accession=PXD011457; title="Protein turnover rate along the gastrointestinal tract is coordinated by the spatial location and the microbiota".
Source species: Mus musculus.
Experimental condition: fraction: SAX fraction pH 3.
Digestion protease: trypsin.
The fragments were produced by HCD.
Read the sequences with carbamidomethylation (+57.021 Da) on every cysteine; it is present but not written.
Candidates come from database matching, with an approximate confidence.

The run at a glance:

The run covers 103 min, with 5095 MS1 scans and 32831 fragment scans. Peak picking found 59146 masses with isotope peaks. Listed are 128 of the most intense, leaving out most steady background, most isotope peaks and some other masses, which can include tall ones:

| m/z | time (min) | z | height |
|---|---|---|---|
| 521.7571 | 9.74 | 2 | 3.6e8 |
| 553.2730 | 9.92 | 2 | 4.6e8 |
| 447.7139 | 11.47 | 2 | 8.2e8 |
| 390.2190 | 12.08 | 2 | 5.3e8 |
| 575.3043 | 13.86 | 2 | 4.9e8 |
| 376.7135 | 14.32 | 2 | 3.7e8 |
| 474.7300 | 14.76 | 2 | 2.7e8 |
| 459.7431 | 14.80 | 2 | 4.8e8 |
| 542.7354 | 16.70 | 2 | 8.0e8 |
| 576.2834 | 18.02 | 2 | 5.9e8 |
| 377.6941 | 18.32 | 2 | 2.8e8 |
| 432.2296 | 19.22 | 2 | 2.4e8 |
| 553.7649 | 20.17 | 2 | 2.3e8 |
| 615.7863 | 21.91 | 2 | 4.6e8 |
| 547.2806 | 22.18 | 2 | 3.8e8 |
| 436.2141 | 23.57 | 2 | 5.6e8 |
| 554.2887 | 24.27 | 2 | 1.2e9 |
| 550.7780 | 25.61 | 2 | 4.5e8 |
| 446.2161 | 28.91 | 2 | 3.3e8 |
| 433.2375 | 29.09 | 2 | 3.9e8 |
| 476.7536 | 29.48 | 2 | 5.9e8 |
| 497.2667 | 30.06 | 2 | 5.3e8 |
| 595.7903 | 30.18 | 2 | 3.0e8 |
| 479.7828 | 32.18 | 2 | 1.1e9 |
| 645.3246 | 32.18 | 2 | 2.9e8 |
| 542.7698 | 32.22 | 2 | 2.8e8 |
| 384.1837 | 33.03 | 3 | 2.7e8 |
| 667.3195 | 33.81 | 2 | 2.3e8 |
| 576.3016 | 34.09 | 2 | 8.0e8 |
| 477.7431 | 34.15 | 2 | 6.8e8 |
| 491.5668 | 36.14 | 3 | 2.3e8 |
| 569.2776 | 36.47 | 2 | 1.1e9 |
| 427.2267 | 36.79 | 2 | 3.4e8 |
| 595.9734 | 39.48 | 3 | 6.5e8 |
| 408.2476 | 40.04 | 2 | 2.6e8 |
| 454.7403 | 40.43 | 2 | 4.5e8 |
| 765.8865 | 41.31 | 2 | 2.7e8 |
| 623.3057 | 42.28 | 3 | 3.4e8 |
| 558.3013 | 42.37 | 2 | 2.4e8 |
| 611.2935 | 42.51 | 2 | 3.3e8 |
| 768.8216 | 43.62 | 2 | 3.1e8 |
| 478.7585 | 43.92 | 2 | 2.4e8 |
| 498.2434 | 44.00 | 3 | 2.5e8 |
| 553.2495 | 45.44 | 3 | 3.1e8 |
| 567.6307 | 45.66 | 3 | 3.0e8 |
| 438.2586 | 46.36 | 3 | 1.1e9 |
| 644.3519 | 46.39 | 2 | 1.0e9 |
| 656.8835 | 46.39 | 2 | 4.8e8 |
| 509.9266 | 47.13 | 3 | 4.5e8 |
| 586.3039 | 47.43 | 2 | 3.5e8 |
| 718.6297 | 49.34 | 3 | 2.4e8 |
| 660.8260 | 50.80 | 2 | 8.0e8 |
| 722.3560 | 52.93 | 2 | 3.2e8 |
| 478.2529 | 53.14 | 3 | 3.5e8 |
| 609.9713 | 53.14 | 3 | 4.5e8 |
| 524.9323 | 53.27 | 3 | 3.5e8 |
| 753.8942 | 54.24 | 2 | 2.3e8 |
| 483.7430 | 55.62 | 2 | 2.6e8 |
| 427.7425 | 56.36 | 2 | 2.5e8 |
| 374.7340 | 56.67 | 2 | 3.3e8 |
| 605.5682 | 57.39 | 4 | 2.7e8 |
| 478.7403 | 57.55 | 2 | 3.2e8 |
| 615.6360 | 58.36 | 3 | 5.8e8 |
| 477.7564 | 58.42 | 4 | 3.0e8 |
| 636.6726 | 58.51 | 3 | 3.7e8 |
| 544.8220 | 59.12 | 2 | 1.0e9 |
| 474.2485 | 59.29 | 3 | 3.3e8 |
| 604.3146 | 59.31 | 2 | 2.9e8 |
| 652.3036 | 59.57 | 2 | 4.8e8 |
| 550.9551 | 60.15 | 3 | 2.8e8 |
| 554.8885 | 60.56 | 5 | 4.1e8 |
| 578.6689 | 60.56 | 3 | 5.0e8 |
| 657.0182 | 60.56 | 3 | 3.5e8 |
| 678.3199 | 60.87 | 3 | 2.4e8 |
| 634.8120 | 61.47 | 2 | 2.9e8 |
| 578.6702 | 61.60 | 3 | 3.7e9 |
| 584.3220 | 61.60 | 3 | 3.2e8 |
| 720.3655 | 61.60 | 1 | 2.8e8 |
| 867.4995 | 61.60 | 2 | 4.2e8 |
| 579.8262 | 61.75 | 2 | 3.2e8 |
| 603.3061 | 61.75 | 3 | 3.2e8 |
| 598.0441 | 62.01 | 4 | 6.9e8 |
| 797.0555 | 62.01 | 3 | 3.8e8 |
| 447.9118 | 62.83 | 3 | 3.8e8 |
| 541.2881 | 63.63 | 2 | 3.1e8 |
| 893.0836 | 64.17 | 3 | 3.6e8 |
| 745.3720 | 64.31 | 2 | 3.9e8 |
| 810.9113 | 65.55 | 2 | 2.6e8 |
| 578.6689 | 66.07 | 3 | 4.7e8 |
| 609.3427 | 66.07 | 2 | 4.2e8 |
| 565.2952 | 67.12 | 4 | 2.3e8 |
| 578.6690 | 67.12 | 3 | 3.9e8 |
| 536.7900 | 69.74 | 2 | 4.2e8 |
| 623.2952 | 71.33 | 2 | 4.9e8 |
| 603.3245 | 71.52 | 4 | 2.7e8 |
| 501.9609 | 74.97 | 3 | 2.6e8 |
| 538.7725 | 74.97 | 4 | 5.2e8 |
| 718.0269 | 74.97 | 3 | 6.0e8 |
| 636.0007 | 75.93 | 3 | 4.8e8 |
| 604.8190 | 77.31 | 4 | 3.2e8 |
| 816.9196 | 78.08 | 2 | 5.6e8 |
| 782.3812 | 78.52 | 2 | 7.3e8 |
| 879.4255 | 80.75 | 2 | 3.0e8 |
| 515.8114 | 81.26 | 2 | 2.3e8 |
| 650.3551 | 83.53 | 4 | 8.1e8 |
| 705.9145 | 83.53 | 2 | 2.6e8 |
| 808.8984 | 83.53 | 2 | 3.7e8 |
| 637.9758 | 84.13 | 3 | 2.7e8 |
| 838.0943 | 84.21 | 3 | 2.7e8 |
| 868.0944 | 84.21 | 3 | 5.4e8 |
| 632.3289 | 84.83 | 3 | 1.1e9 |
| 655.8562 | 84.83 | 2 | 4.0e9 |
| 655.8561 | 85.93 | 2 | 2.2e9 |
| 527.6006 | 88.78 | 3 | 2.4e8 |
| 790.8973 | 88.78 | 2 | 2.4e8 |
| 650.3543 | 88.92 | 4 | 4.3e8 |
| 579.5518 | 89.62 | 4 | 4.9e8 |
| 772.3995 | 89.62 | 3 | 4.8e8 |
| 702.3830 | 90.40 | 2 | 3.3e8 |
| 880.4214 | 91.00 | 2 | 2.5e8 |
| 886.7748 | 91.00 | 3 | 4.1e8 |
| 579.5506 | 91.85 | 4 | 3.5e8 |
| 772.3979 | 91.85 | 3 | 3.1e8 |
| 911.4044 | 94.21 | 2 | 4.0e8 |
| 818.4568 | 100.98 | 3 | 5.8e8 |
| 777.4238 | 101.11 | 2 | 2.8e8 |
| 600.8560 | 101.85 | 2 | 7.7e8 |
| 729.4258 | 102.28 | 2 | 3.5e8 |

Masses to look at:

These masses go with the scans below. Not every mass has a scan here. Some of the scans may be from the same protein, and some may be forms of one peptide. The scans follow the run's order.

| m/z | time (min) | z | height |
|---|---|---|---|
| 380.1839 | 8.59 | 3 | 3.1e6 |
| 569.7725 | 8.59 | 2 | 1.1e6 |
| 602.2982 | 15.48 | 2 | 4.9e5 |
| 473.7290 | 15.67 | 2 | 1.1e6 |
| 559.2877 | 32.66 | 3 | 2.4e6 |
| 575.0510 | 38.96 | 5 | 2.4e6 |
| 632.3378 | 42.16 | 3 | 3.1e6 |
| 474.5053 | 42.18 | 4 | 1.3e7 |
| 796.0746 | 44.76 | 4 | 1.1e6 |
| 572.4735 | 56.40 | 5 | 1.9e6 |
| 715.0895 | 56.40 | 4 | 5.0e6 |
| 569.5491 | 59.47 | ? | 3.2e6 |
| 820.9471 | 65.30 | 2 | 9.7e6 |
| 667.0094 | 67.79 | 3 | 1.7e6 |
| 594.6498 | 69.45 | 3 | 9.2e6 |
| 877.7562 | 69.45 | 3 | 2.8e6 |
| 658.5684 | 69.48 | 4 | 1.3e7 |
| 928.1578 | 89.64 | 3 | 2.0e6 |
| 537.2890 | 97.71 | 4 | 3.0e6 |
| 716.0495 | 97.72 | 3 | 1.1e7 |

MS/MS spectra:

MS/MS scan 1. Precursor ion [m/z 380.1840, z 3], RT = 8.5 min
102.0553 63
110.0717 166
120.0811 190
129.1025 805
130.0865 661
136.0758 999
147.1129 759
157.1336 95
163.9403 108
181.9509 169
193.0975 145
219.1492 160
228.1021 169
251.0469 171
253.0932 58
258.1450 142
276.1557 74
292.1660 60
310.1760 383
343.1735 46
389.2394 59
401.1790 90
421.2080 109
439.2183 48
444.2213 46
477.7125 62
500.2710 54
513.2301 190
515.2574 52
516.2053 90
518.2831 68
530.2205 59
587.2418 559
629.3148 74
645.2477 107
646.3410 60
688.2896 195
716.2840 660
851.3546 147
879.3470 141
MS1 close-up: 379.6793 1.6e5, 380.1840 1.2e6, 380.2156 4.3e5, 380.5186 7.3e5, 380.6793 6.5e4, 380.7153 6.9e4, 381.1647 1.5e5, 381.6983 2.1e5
Sequence: IADREDEYK (99%)
Marked peaks:
Imm-E: 102.0553
y1-H2O: 129.1025
y1-NH3: 130.0865
Imm-Y: 136.0758
y1: 147.1129
a2: 157.1336
y2-H2O: 292.1660
y2: 310.1760
int(ADR): 343.1735
int(DRE): 401.1790
y3-H2O: 421.2080
y3: 439.2183
y7++: 477.7125
y8++: 513.2301
int(DRED): 516.2053
int(REDE): 530.2205

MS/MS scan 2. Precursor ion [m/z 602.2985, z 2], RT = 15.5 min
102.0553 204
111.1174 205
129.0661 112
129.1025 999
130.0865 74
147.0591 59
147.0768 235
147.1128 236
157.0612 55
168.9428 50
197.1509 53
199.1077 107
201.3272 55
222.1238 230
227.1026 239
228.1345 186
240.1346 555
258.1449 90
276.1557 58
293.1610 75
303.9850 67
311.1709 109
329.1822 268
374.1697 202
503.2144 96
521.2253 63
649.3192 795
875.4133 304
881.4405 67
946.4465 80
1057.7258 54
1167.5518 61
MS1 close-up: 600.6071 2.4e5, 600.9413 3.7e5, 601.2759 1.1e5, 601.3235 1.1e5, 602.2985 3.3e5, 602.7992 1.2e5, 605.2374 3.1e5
Sequence: EKAPEPFEEK (99%)
Marked peaks:
a1: 102.0553
y1-H2O: 129.1025
y1-NH3: 130.0865
y1: 147.1128
int(PE-CO): 199.1077
int(PE): 227.1026
b2-H2O: 240.1346
b2: 258.1449
y2: 276.1557
b3-H2O: 311.1709
b3: 329.1822
int(EPF): 374.1697
int(EPFE): 503.2144
y5: 649.3192
y7: 875.4133
y8: 946.4465

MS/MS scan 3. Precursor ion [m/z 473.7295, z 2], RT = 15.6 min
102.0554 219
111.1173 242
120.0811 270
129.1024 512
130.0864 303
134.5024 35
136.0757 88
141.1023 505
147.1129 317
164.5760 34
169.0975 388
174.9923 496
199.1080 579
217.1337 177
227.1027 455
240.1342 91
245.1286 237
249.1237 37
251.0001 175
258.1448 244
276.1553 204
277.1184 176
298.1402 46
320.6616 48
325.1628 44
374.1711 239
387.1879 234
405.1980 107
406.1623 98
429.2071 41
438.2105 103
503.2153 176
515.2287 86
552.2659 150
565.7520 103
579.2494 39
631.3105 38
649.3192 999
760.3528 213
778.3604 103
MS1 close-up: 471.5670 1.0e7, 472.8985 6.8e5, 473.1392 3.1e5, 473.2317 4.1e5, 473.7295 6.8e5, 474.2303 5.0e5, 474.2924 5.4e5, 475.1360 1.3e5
Compared with scan 2, the neutral mass is about 257.14 Da lighter. Shared peaks include scan 2's y1, y2 and y5.
Sequence: APEPFEEK (99%)
Marked peaks:
Imm-E: 102.0554
Imm-F: 120.0811
y1-H2O: 129.1024
y1-NH3: 130.0864
a2: 141.1023
y1: 147.1129
b2: 169.0975
int(PE-CO): 199.1080
int(PF-CO): 217.1337
int(PE): 227.1027
int(PF): 245.1286
int(FE-CO): 249.1237
y2-H2O: 258.1448
y2: 276.1553
int(FE): 277.1184
b3: 298.1402
y5++: 325.1628
int(EPF): 374.1711
y3-H2O: 387.1879
y3: 405.1980
int(FEE): 406.1623
y7-H2O++: 429.2071
y7++: 438.2105
int(EPFE): 503.2153
y4: 552.2659
y5-H2O: 631.3105
y5: 649.3192
y6-H2O: 760.3528
y6: 778.3604

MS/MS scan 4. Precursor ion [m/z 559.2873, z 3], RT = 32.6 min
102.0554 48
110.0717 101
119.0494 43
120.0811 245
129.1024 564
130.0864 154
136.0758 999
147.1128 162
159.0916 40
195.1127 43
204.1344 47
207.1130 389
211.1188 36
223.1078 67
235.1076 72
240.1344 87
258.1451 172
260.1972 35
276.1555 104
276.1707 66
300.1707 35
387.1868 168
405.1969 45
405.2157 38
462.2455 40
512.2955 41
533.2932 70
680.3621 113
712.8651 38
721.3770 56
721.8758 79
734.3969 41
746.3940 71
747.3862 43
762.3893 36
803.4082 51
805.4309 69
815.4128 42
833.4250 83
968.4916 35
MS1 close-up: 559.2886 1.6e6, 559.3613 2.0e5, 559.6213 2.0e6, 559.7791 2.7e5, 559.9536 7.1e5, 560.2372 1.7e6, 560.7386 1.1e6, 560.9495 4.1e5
Sequence: AYARIGNSYFKEEK (99%)
Marked peaks:
Imm-E: 102.0554
Imm-F: 120.0811
y1-H2O: 129.1024
y1-NH3: 130.0864
Imm-Y: 136.0758
y1: 147.1128
a2: 207.1130
b2: 235.1076
y2-H2O: 258.1451
y2: 276.1555
int(FK): 276.1707
y3-H2O: 387.1868
y3: 405.1969
int(FKE): 405.2157
b4: 462.2455
y4: 533.2932
y5: 680.3621
y12-NH3++: 712.8651
y12++: 721.3770
y12++ isotope: 721.8758
b7: 746.3940
a8: 805.4309
b8-H2O: 815.4128
b8: 833.4250

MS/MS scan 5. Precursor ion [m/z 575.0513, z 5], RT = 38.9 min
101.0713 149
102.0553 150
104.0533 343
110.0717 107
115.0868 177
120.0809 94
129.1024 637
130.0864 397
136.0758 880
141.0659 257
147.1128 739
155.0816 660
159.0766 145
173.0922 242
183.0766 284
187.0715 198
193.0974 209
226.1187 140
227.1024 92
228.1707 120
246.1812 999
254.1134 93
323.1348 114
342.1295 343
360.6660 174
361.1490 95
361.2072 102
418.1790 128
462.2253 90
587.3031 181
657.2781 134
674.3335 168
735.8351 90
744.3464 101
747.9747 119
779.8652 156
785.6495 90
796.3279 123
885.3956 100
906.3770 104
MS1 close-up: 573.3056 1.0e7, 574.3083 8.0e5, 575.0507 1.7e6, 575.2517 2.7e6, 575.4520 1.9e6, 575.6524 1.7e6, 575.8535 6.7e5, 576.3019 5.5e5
Sequence: EAADGYQRCMMAQYNRHDSPEDVK (90%)
Marked peaks:
Imm-Q: 101.0713
a1: 102.0553
Imm-M: 104.0533
Imm-H: 110.0717
y1-H2O: 129.1024
y1-NH3: 130.0864
Imm-Y: 136.0758
y1: 147.1128
int(AD-CO): 159.0766
a2: 173.0922
b2-H2O: 183.0766
int(AD): 187.0715
int(PE): 227.1024
y2-H2O: 228.1707
y2: 246.1812
b3-H2O: 254.1134
int(PED): 342.1295
y3: 361.2072
y5: 587.3031
y6: 674.3335
y12-NH3++: 735.8351
y12++: 744.3464
y13++: 779.8652

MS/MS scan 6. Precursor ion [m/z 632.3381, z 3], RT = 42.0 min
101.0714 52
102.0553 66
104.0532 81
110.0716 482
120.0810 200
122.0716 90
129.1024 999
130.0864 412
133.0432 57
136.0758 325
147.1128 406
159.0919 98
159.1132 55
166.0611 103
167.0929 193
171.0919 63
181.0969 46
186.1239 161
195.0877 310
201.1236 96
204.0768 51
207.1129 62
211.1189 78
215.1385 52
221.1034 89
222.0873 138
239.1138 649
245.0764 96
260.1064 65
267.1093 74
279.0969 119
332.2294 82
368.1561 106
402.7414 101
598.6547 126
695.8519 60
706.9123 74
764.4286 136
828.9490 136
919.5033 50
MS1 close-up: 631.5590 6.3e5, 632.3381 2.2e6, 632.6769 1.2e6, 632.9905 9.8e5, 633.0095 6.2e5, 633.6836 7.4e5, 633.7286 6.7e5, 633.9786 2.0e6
Sequence: THEDIEAQIREIQGKK (90%)
Marked peaks:
Imm-Q: 101.0714
Imm-E: 102.0553
Imm-H: 110.0716
y1-H2O: 129.1024
y1-NH3: 130.0864
y1: 147.1128
a2: 211.1189
b2-H2O: 221.1034
b2: 239.1138
y3: 332.2294
b3: 368.1561
y15+++: 598.6547
y12++: 706.9123
y13++: 764.4286
y14++: 828.9490

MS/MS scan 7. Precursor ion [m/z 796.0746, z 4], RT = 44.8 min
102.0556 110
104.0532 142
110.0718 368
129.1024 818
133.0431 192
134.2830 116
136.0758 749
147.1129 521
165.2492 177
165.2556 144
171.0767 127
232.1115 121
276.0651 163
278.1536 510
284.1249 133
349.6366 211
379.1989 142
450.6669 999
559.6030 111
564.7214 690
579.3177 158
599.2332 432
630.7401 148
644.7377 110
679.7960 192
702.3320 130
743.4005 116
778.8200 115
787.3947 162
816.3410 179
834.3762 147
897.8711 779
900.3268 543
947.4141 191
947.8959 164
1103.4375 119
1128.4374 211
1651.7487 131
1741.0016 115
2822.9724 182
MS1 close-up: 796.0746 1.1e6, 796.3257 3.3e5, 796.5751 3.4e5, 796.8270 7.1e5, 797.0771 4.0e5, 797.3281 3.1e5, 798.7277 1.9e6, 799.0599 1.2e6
Sequence: DRHCESDLDCVYGTDCRTSCDLSTMK (90%)
Marked peaks:
Imm-E: 102.0556
Imm-M: 104.0532
Imm-H: 110.0718
y1-H2O: 129.1024
Imm-C(cam): 133.0431
Imm-Y: 136.0758
y1: 147.1129
int(DC): 276.0651
y2: 278.1536
b5++: 349.6366
y3: 379.1989
b7++: 450.6669
b9++: 564.7214
y5: 579.3177
b10++: 644.7377
y11++: 679.7960
y14++: 816.3410
y15++: 897.8711
b7: 900.3268
y16++: 947.4141
b9: 1128.4374

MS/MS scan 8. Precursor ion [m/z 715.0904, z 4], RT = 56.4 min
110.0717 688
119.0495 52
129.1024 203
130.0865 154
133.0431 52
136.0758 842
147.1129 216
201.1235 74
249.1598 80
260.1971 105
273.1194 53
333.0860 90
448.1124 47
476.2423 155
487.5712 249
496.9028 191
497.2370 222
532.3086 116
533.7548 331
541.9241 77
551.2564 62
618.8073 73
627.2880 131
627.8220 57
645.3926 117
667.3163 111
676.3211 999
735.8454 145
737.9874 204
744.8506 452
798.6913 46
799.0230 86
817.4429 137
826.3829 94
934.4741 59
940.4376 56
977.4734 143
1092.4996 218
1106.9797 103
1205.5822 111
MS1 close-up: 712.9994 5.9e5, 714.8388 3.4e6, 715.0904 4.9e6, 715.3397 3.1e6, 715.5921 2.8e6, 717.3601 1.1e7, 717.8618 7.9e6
Sequence: ESIRRGHDDLGDHYLDCGDLSNALK via the M+1 peak (99%)
Marked peaks:
Imm-H: 110.0717
y1-H2O: 129.1024
y1-NH3: 130.0865
Imm-C(cam): 133.0431
Imm-Y: 136.0758
y1: 147.1129
int(SI): 201.1235
y2: 260.1971
int(SNA): 273.1194
int(DCG): 333.0860
int(DCGD): 448.1124
b8++: 476.2423
b13+++: 496.9028
b13+++ isotope: 497.2370
y5: 532.3086
b9++: 533.7548
b14+++: 551.2564
b11++: 618.8073
b16+++: 627.2880
y6: 645.3926
b12-H2O++: 667.3163
b12++: 676.3211
b13-H2O++: 735.8454
b19+++: 737.9874
b13++: 744.8506
y8: 817.4429
b14++: 826.3829
b16++: 940.4376
y9: 977.4734
y10: 1092.4996
y11: 1205.5822

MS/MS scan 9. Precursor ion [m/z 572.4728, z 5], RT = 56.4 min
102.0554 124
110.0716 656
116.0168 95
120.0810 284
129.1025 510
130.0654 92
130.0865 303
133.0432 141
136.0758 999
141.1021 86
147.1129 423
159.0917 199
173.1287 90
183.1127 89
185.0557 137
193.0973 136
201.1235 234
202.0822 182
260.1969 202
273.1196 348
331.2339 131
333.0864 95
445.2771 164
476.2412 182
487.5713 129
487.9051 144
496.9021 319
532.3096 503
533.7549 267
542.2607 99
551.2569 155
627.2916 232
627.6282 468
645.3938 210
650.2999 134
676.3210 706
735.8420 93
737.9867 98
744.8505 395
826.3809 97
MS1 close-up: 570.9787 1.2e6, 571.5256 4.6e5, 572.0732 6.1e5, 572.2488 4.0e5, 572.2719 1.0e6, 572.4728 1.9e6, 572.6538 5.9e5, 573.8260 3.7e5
Sequence: ESIRRGHDDLGDHYLDCGDLSNALK via the M+2 peak (99%)
Marked peaks:
a1: 102.0554
Imm-H: 110.0716
y1-H2O: 129.1025
y1-NH3: 130.0865
Imm-C(cam): 133.0432
Imm-Y: 136.0758
y1: 147.1129
int(SI-CO): 173.1287
int(SI-H2O): 183.1127
int(SI): 201.1235
int(SN): 202.0822
y2: 260.1969
int(SNA): 273.1196
y3: 331.2339
int(DCG): 333.0864
y4: 445.2771
b8++: 476.2412
b13+++: 496.9021
y5: 532.3096
b9++: 533.7549
b14+++: 551.2569
b16+++: 627.2916
b16+++ isotope: 627.6282
y6: 645.3938
b12++: 676.3210
b13-H2O++: 735.8420
b19+++: 737.9867
b13++: 744.8505
b14++: 826.3809

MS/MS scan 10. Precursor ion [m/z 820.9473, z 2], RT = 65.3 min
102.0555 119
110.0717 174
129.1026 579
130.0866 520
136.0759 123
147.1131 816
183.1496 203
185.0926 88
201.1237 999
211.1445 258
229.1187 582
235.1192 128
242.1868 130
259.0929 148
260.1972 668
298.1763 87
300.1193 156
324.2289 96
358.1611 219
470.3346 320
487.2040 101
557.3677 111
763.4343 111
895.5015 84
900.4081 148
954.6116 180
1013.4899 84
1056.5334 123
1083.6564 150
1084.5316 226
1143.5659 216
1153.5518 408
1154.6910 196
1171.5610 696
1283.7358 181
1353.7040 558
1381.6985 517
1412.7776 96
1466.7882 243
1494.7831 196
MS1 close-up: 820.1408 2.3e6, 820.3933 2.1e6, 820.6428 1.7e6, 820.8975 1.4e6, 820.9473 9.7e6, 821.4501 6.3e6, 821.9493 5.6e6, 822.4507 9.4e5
Sequence: DLEEAEGRLASPLLK (99%)
Marked peaks:
Imm-E: 102.0555
y1-H2O: 129.1026
y1-NH3: 130.0866
y1: 147.1131
int(PL-CO): 183.1496
int(SP): 185.0926
a2: 201.1237
int(PL): 211.1445
b2: 229.1187
y2-H2O: 242.1868
int(EE): 259.0929
y2: 260.1972
int(SPL): 298.1763
int(PLL): 324.2289
b3: 358.1611
y4: 470.3346
b4: 487.2040
y5: 557.3677
y14++: 763.4343
b8: 900.4081
y9: 954.6116
b9: 1013.4899
a10: 1056.5334
y10: 1083.6564
b10: 1084.5316
a11: 1143.5659
b11-H2O: 1153.5518
y11: 1154.6910
b11: 1171.5610
y12: 1283.7358
a13: 1353.7040
b13: 1381.6985
y13: 1412.7776
a14: 1466.7882
b14: 1494.7831

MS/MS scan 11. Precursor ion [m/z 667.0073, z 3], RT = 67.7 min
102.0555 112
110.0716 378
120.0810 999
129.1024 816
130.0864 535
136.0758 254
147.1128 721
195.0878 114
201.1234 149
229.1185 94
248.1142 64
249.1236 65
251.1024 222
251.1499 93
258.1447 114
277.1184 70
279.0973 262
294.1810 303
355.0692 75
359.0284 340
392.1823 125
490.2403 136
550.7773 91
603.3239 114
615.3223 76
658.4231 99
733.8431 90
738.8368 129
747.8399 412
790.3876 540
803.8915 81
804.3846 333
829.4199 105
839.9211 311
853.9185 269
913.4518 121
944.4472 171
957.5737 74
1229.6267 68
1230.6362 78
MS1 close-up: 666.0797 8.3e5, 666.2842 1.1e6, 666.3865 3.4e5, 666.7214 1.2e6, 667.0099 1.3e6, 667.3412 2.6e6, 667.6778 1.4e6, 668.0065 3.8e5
Sequence: DYLLHGAPSEIREELEK (90%)
Marked peaks:
Imm-E: 102.0555
Imm-H: 110.0716
y1-H2O: 129.1024
y1-NH3: 130.0864
Imm-Y: 136.0758
y1: 147.1128
a2: 251.1024
y2-H2O: 258.1447
b2: 279.0973
b3: 392.1823
y10++: 615.3223
b15-NH3++: 853.9185
y10: 1229.6267
y10 isotope: 1230.6362

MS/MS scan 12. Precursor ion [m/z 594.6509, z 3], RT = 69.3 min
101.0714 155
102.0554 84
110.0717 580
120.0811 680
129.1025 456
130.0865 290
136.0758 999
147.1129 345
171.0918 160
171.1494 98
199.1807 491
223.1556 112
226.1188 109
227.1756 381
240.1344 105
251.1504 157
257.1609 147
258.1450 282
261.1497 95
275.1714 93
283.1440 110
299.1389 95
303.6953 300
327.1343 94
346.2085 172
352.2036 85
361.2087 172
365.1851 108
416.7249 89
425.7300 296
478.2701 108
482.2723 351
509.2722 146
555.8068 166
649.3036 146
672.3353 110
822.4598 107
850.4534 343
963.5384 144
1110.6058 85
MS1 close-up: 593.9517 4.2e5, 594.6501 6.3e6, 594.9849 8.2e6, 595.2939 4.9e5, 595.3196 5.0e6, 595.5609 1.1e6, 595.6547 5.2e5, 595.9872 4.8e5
Sequence: HLRNISELFYYAQK (99%)
Marked peaks:
Imm-Q: 101.0714
Imm-E: 102.0554
Imm-H: 110.0717
Imm-F: 120.0811
y1-H2O: 129.1025
y1-NH3: 130.0865
Imm-Y: 136.0758
y1: 147.1129
a2: 223.1556
b2: 251.1504
y2-H2O: 257.1609
y2-NH3: 258.1450
b4++: 261.1497
y2: 275.1714
int(YY-CO): 299.1389
int(YY): 327.1343
y3: 346.2085
b6-H2O++: 352.2036
b6++: 361.2087
b7-H2O++: 416.7249
b7++: 425.7300
b8++: 482.2723
y4: 509.2722
b9++: 555.8068
y5: 672.3353
a7: 822.4598
b7: 850.4534
b8: 963.5384
b9: 1110.6058

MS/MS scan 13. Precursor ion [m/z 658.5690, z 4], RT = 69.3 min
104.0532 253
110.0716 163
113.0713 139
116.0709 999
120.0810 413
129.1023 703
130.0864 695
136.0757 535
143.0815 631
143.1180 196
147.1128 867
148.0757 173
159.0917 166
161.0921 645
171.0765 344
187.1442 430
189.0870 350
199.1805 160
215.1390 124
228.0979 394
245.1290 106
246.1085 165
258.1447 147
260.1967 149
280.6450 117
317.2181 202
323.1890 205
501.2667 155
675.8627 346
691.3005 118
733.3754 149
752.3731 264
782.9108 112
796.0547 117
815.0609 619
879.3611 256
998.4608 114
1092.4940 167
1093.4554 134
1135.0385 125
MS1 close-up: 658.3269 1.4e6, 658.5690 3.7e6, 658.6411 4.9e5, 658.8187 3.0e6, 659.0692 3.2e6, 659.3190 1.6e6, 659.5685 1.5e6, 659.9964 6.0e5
Sequence: STGMSSRSGTDVDAANLRETFMGLK (90%)
Marked peaks:
Imm-M: 104.0532
Imm-F: 120.0810
y1-H2O: 129.1023
y1-NH3: 130.0864
int(AA): 143.0815
y1: 147.1128
a2: 161.0921
b2-H2O: 171.0765
b2: 189.0870
b3-H2O: 228.0979
b3: 246.1085
y2: 260.1967
y3: 317.2181
y12++: 675.8627
y13++: 733.3754
y21+++: 752.3731
y14++: 782.9108
y22+++: 796.0547
y23+++: 815.0609
b21++: 1092.4940

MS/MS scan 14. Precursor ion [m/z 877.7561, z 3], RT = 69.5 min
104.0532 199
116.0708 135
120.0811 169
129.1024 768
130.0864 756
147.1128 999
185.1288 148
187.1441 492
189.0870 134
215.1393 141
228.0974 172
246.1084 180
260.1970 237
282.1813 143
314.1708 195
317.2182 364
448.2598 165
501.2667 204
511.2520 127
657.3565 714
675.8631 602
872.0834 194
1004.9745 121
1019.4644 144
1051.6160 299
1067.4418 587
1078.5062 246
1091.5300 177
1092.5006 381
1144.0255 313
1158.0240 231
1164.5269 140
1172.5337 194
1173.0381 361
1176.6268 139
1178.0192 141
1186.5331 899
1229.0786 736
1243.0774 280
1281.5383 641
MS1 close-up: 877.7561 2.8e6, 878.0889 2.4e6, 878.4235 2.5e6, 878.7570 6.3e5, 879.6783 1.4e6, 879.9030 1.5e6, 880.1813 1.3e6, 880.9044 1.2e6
Same neutral mass as scan 13, in a different charge state and at about the same time. The peaks in common include that scan's b2, b3, b21++, y1, y2, y3 and y12++.
Sequence: STGMSSRSGTDVDAANLRETFMGLK (90%)
Marked peaks:
Imm-M: 104.0532
Imm-F: 120.0811
y1-H2O: 129.1024
y1-NH3: 130.0864
y1: 147.1128
b2: 189.0870
b3-H2O: 228.0974
b3: 246.1084
y2: 260.1970
y3: 317.2182
y4: 448.2598
y12++: 675.8631
precursor-NH3+++: 872.0834
b11: 1067.4418
b21++: 1092.5006
b22++: 1158.0240
b23-NH3++: 1178.0192
b23++: 1186.5331
b24++: 1243.0774
b13: 1281.5383

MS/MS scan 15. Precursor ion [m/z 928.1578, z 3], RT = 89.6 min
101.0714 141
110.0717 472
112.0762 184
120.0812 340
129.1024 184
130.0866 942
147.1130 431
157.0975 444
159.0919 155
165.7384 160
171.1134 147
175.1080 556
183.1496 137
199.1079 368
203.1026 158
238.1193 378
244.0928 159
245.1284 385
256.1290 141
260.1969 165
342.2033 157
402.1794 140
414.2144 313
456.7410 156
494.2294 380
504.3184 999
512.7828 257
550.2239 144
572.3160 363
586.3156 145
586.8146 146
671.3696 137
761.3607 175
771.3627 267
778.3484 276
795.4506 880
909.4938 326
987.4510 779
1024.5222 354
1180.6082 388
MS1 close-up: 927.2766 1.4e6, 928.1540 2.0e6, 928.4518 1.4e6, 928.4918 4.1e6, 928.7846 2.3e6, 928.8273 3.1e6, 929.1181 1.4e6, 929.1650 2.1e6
Sequence: LPLTRSQNNFVAILDLPEGEHQYK (90%)
Marked peaks:
Imm-Q: 101.0714
Imm-H: 110.0717
Imm-F: 120.0812
y1-H2O: 129.1024
y1-NH3: 130.0866
y1: 147.1130
a2: 183.1496
int(ILD): 342.2033
y8++: 494.2294
b9++: 512.7828
int(PEGEH): 550.2239
b10++: 586.3156
b10++ isotope: 586.8146
b12++: 671.3696
y6: 761.3607
y8: 987.4510

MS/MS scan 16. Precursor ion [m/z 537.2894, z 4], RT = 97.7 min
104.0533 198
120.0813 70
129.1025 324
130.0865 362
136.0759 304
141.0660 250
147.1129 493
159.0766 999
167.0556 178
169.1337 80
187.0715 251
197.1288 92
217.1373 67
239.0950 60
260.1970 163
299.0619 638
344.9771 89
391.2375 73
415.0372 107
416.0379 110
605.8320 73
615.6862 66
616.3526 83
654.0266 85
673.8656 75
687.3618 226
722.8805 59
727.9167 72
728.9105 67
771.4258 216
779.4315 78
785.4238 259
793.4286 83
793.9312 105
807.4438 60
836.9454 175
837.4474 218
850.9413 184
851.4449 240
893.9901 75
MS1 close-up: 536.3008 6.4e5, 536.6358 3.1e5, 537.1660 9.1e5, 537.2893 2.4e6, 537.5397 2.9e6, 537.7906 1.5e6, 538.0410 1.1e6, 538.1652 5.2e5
Sequence: DADEAVRIAREIGYPVMIK (90%)
Marked peaks:
Imm-M: 104.0533
y1-H2O: 129.1025
y1-NH3: 130.0865
Imm-Y: 136.0759
y1: 147.1129
a2: 159.0766
int(PV-CO): 169.1337
b2: 187.0715
int(PV): 197.1288
y2: 260.1970
y3: 391.2375
y16+++: 615.6862
y17+++: 654.0266
y7: 807.4438

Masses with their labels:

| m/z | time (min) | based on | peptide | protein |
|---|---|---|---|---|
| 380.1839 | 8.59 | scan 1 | IADREDEYK | Sf3b1 |
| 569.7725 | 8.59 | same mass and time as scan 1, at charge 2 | IADREDEYK | Sf3b1 |
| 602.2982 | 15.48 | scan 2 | EKAPEPFEEK | Mrpl2 |
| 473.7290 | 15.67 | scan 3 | APEPFEEK | Mrpl2 |
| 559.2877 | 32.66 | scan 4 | AYARIGNSYFKEEK | Stip1 |
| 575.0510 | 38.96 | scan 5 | EAADGYQRCMMAQYNRHDSPEDVK | Stip1 |
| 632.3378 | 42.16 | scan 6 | THEDIEAQIREIQGKK | Sf3b1 |
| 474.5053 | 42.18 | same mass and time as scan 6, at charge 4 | THEDIEAQIREIQGKK | Sf3b1 |
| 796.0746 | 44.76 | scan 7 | DRHCESDLDCVYGTDCRTSCDLSTMK | Dipk1a |
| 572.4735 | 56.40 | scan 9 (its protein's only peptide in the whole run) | ESIRRGHDDLGDHYLDCGDLSNALK via the M+2 peak | Gps1 (rests on one peptide) |
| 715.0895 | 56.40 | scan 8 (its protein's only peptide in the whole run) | ESIRRGHDDLGDHYLDCGDLSNALK via the M+1 peak | Gps1 (rests on one peptide) |
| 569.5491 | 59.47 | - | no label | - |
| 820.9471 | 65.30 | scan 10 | DLEEAEGRLASPLLK | Aldh18a1 |
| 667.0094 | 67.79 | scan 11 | DYLLHGAPSEIREELEK | Dipk1a |
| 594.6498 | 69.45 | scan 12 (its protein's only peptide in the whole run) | HLRNISELFYYAQK | Rhot2 (rests on one peptide) |
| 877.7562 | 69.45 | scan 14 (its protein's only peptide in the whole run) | STGMSSRSGTDVDAANLRETFMGLK | Casp3 (rests on one peptide) |
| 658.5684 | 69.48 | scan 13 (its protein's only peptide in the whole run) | STGMSSRSGTDVDAANLRETFMGLK | Casp3 (rests on one peptide) |
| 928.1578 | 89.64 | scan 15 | LPLTRSQNNFVAILDLPEGEHQYK | Prkab1 |
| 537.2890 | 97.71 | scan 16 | DADEAVRIAREIGYPVMIK | Pcca |
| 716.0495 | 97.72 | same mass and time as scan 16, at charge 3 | DADEAVRIAREIGYPVMIK | Pcca |

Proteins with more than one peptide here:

- Scans 1 and 6: 2 peptides of Splicing factor 3B subunit 1 (Sf3b1, Q99NB9). These scans cover residues 7-22 and 112-120 of its 1304 residues.
- Scans 2 and 3: 2 peptides of Large ribosomal subunit protein uL2m (Mrpl2, Q9D773). These scans cover residues 117-126 of its 306 residues.
- Scans 4 and 5: 2 peptides of Stress-induced-phosphoprotein 1 (Stip1, Q60864). These scans cover residues 302-315 and 463-486 of its 543 residues.
- Scans 7 and 11: 2 peptides of Divergent protein kinase domain 1A (Dipk1a, Q9D6I7). These scans cover residues 328-353 and 372-388 of its 428 residues.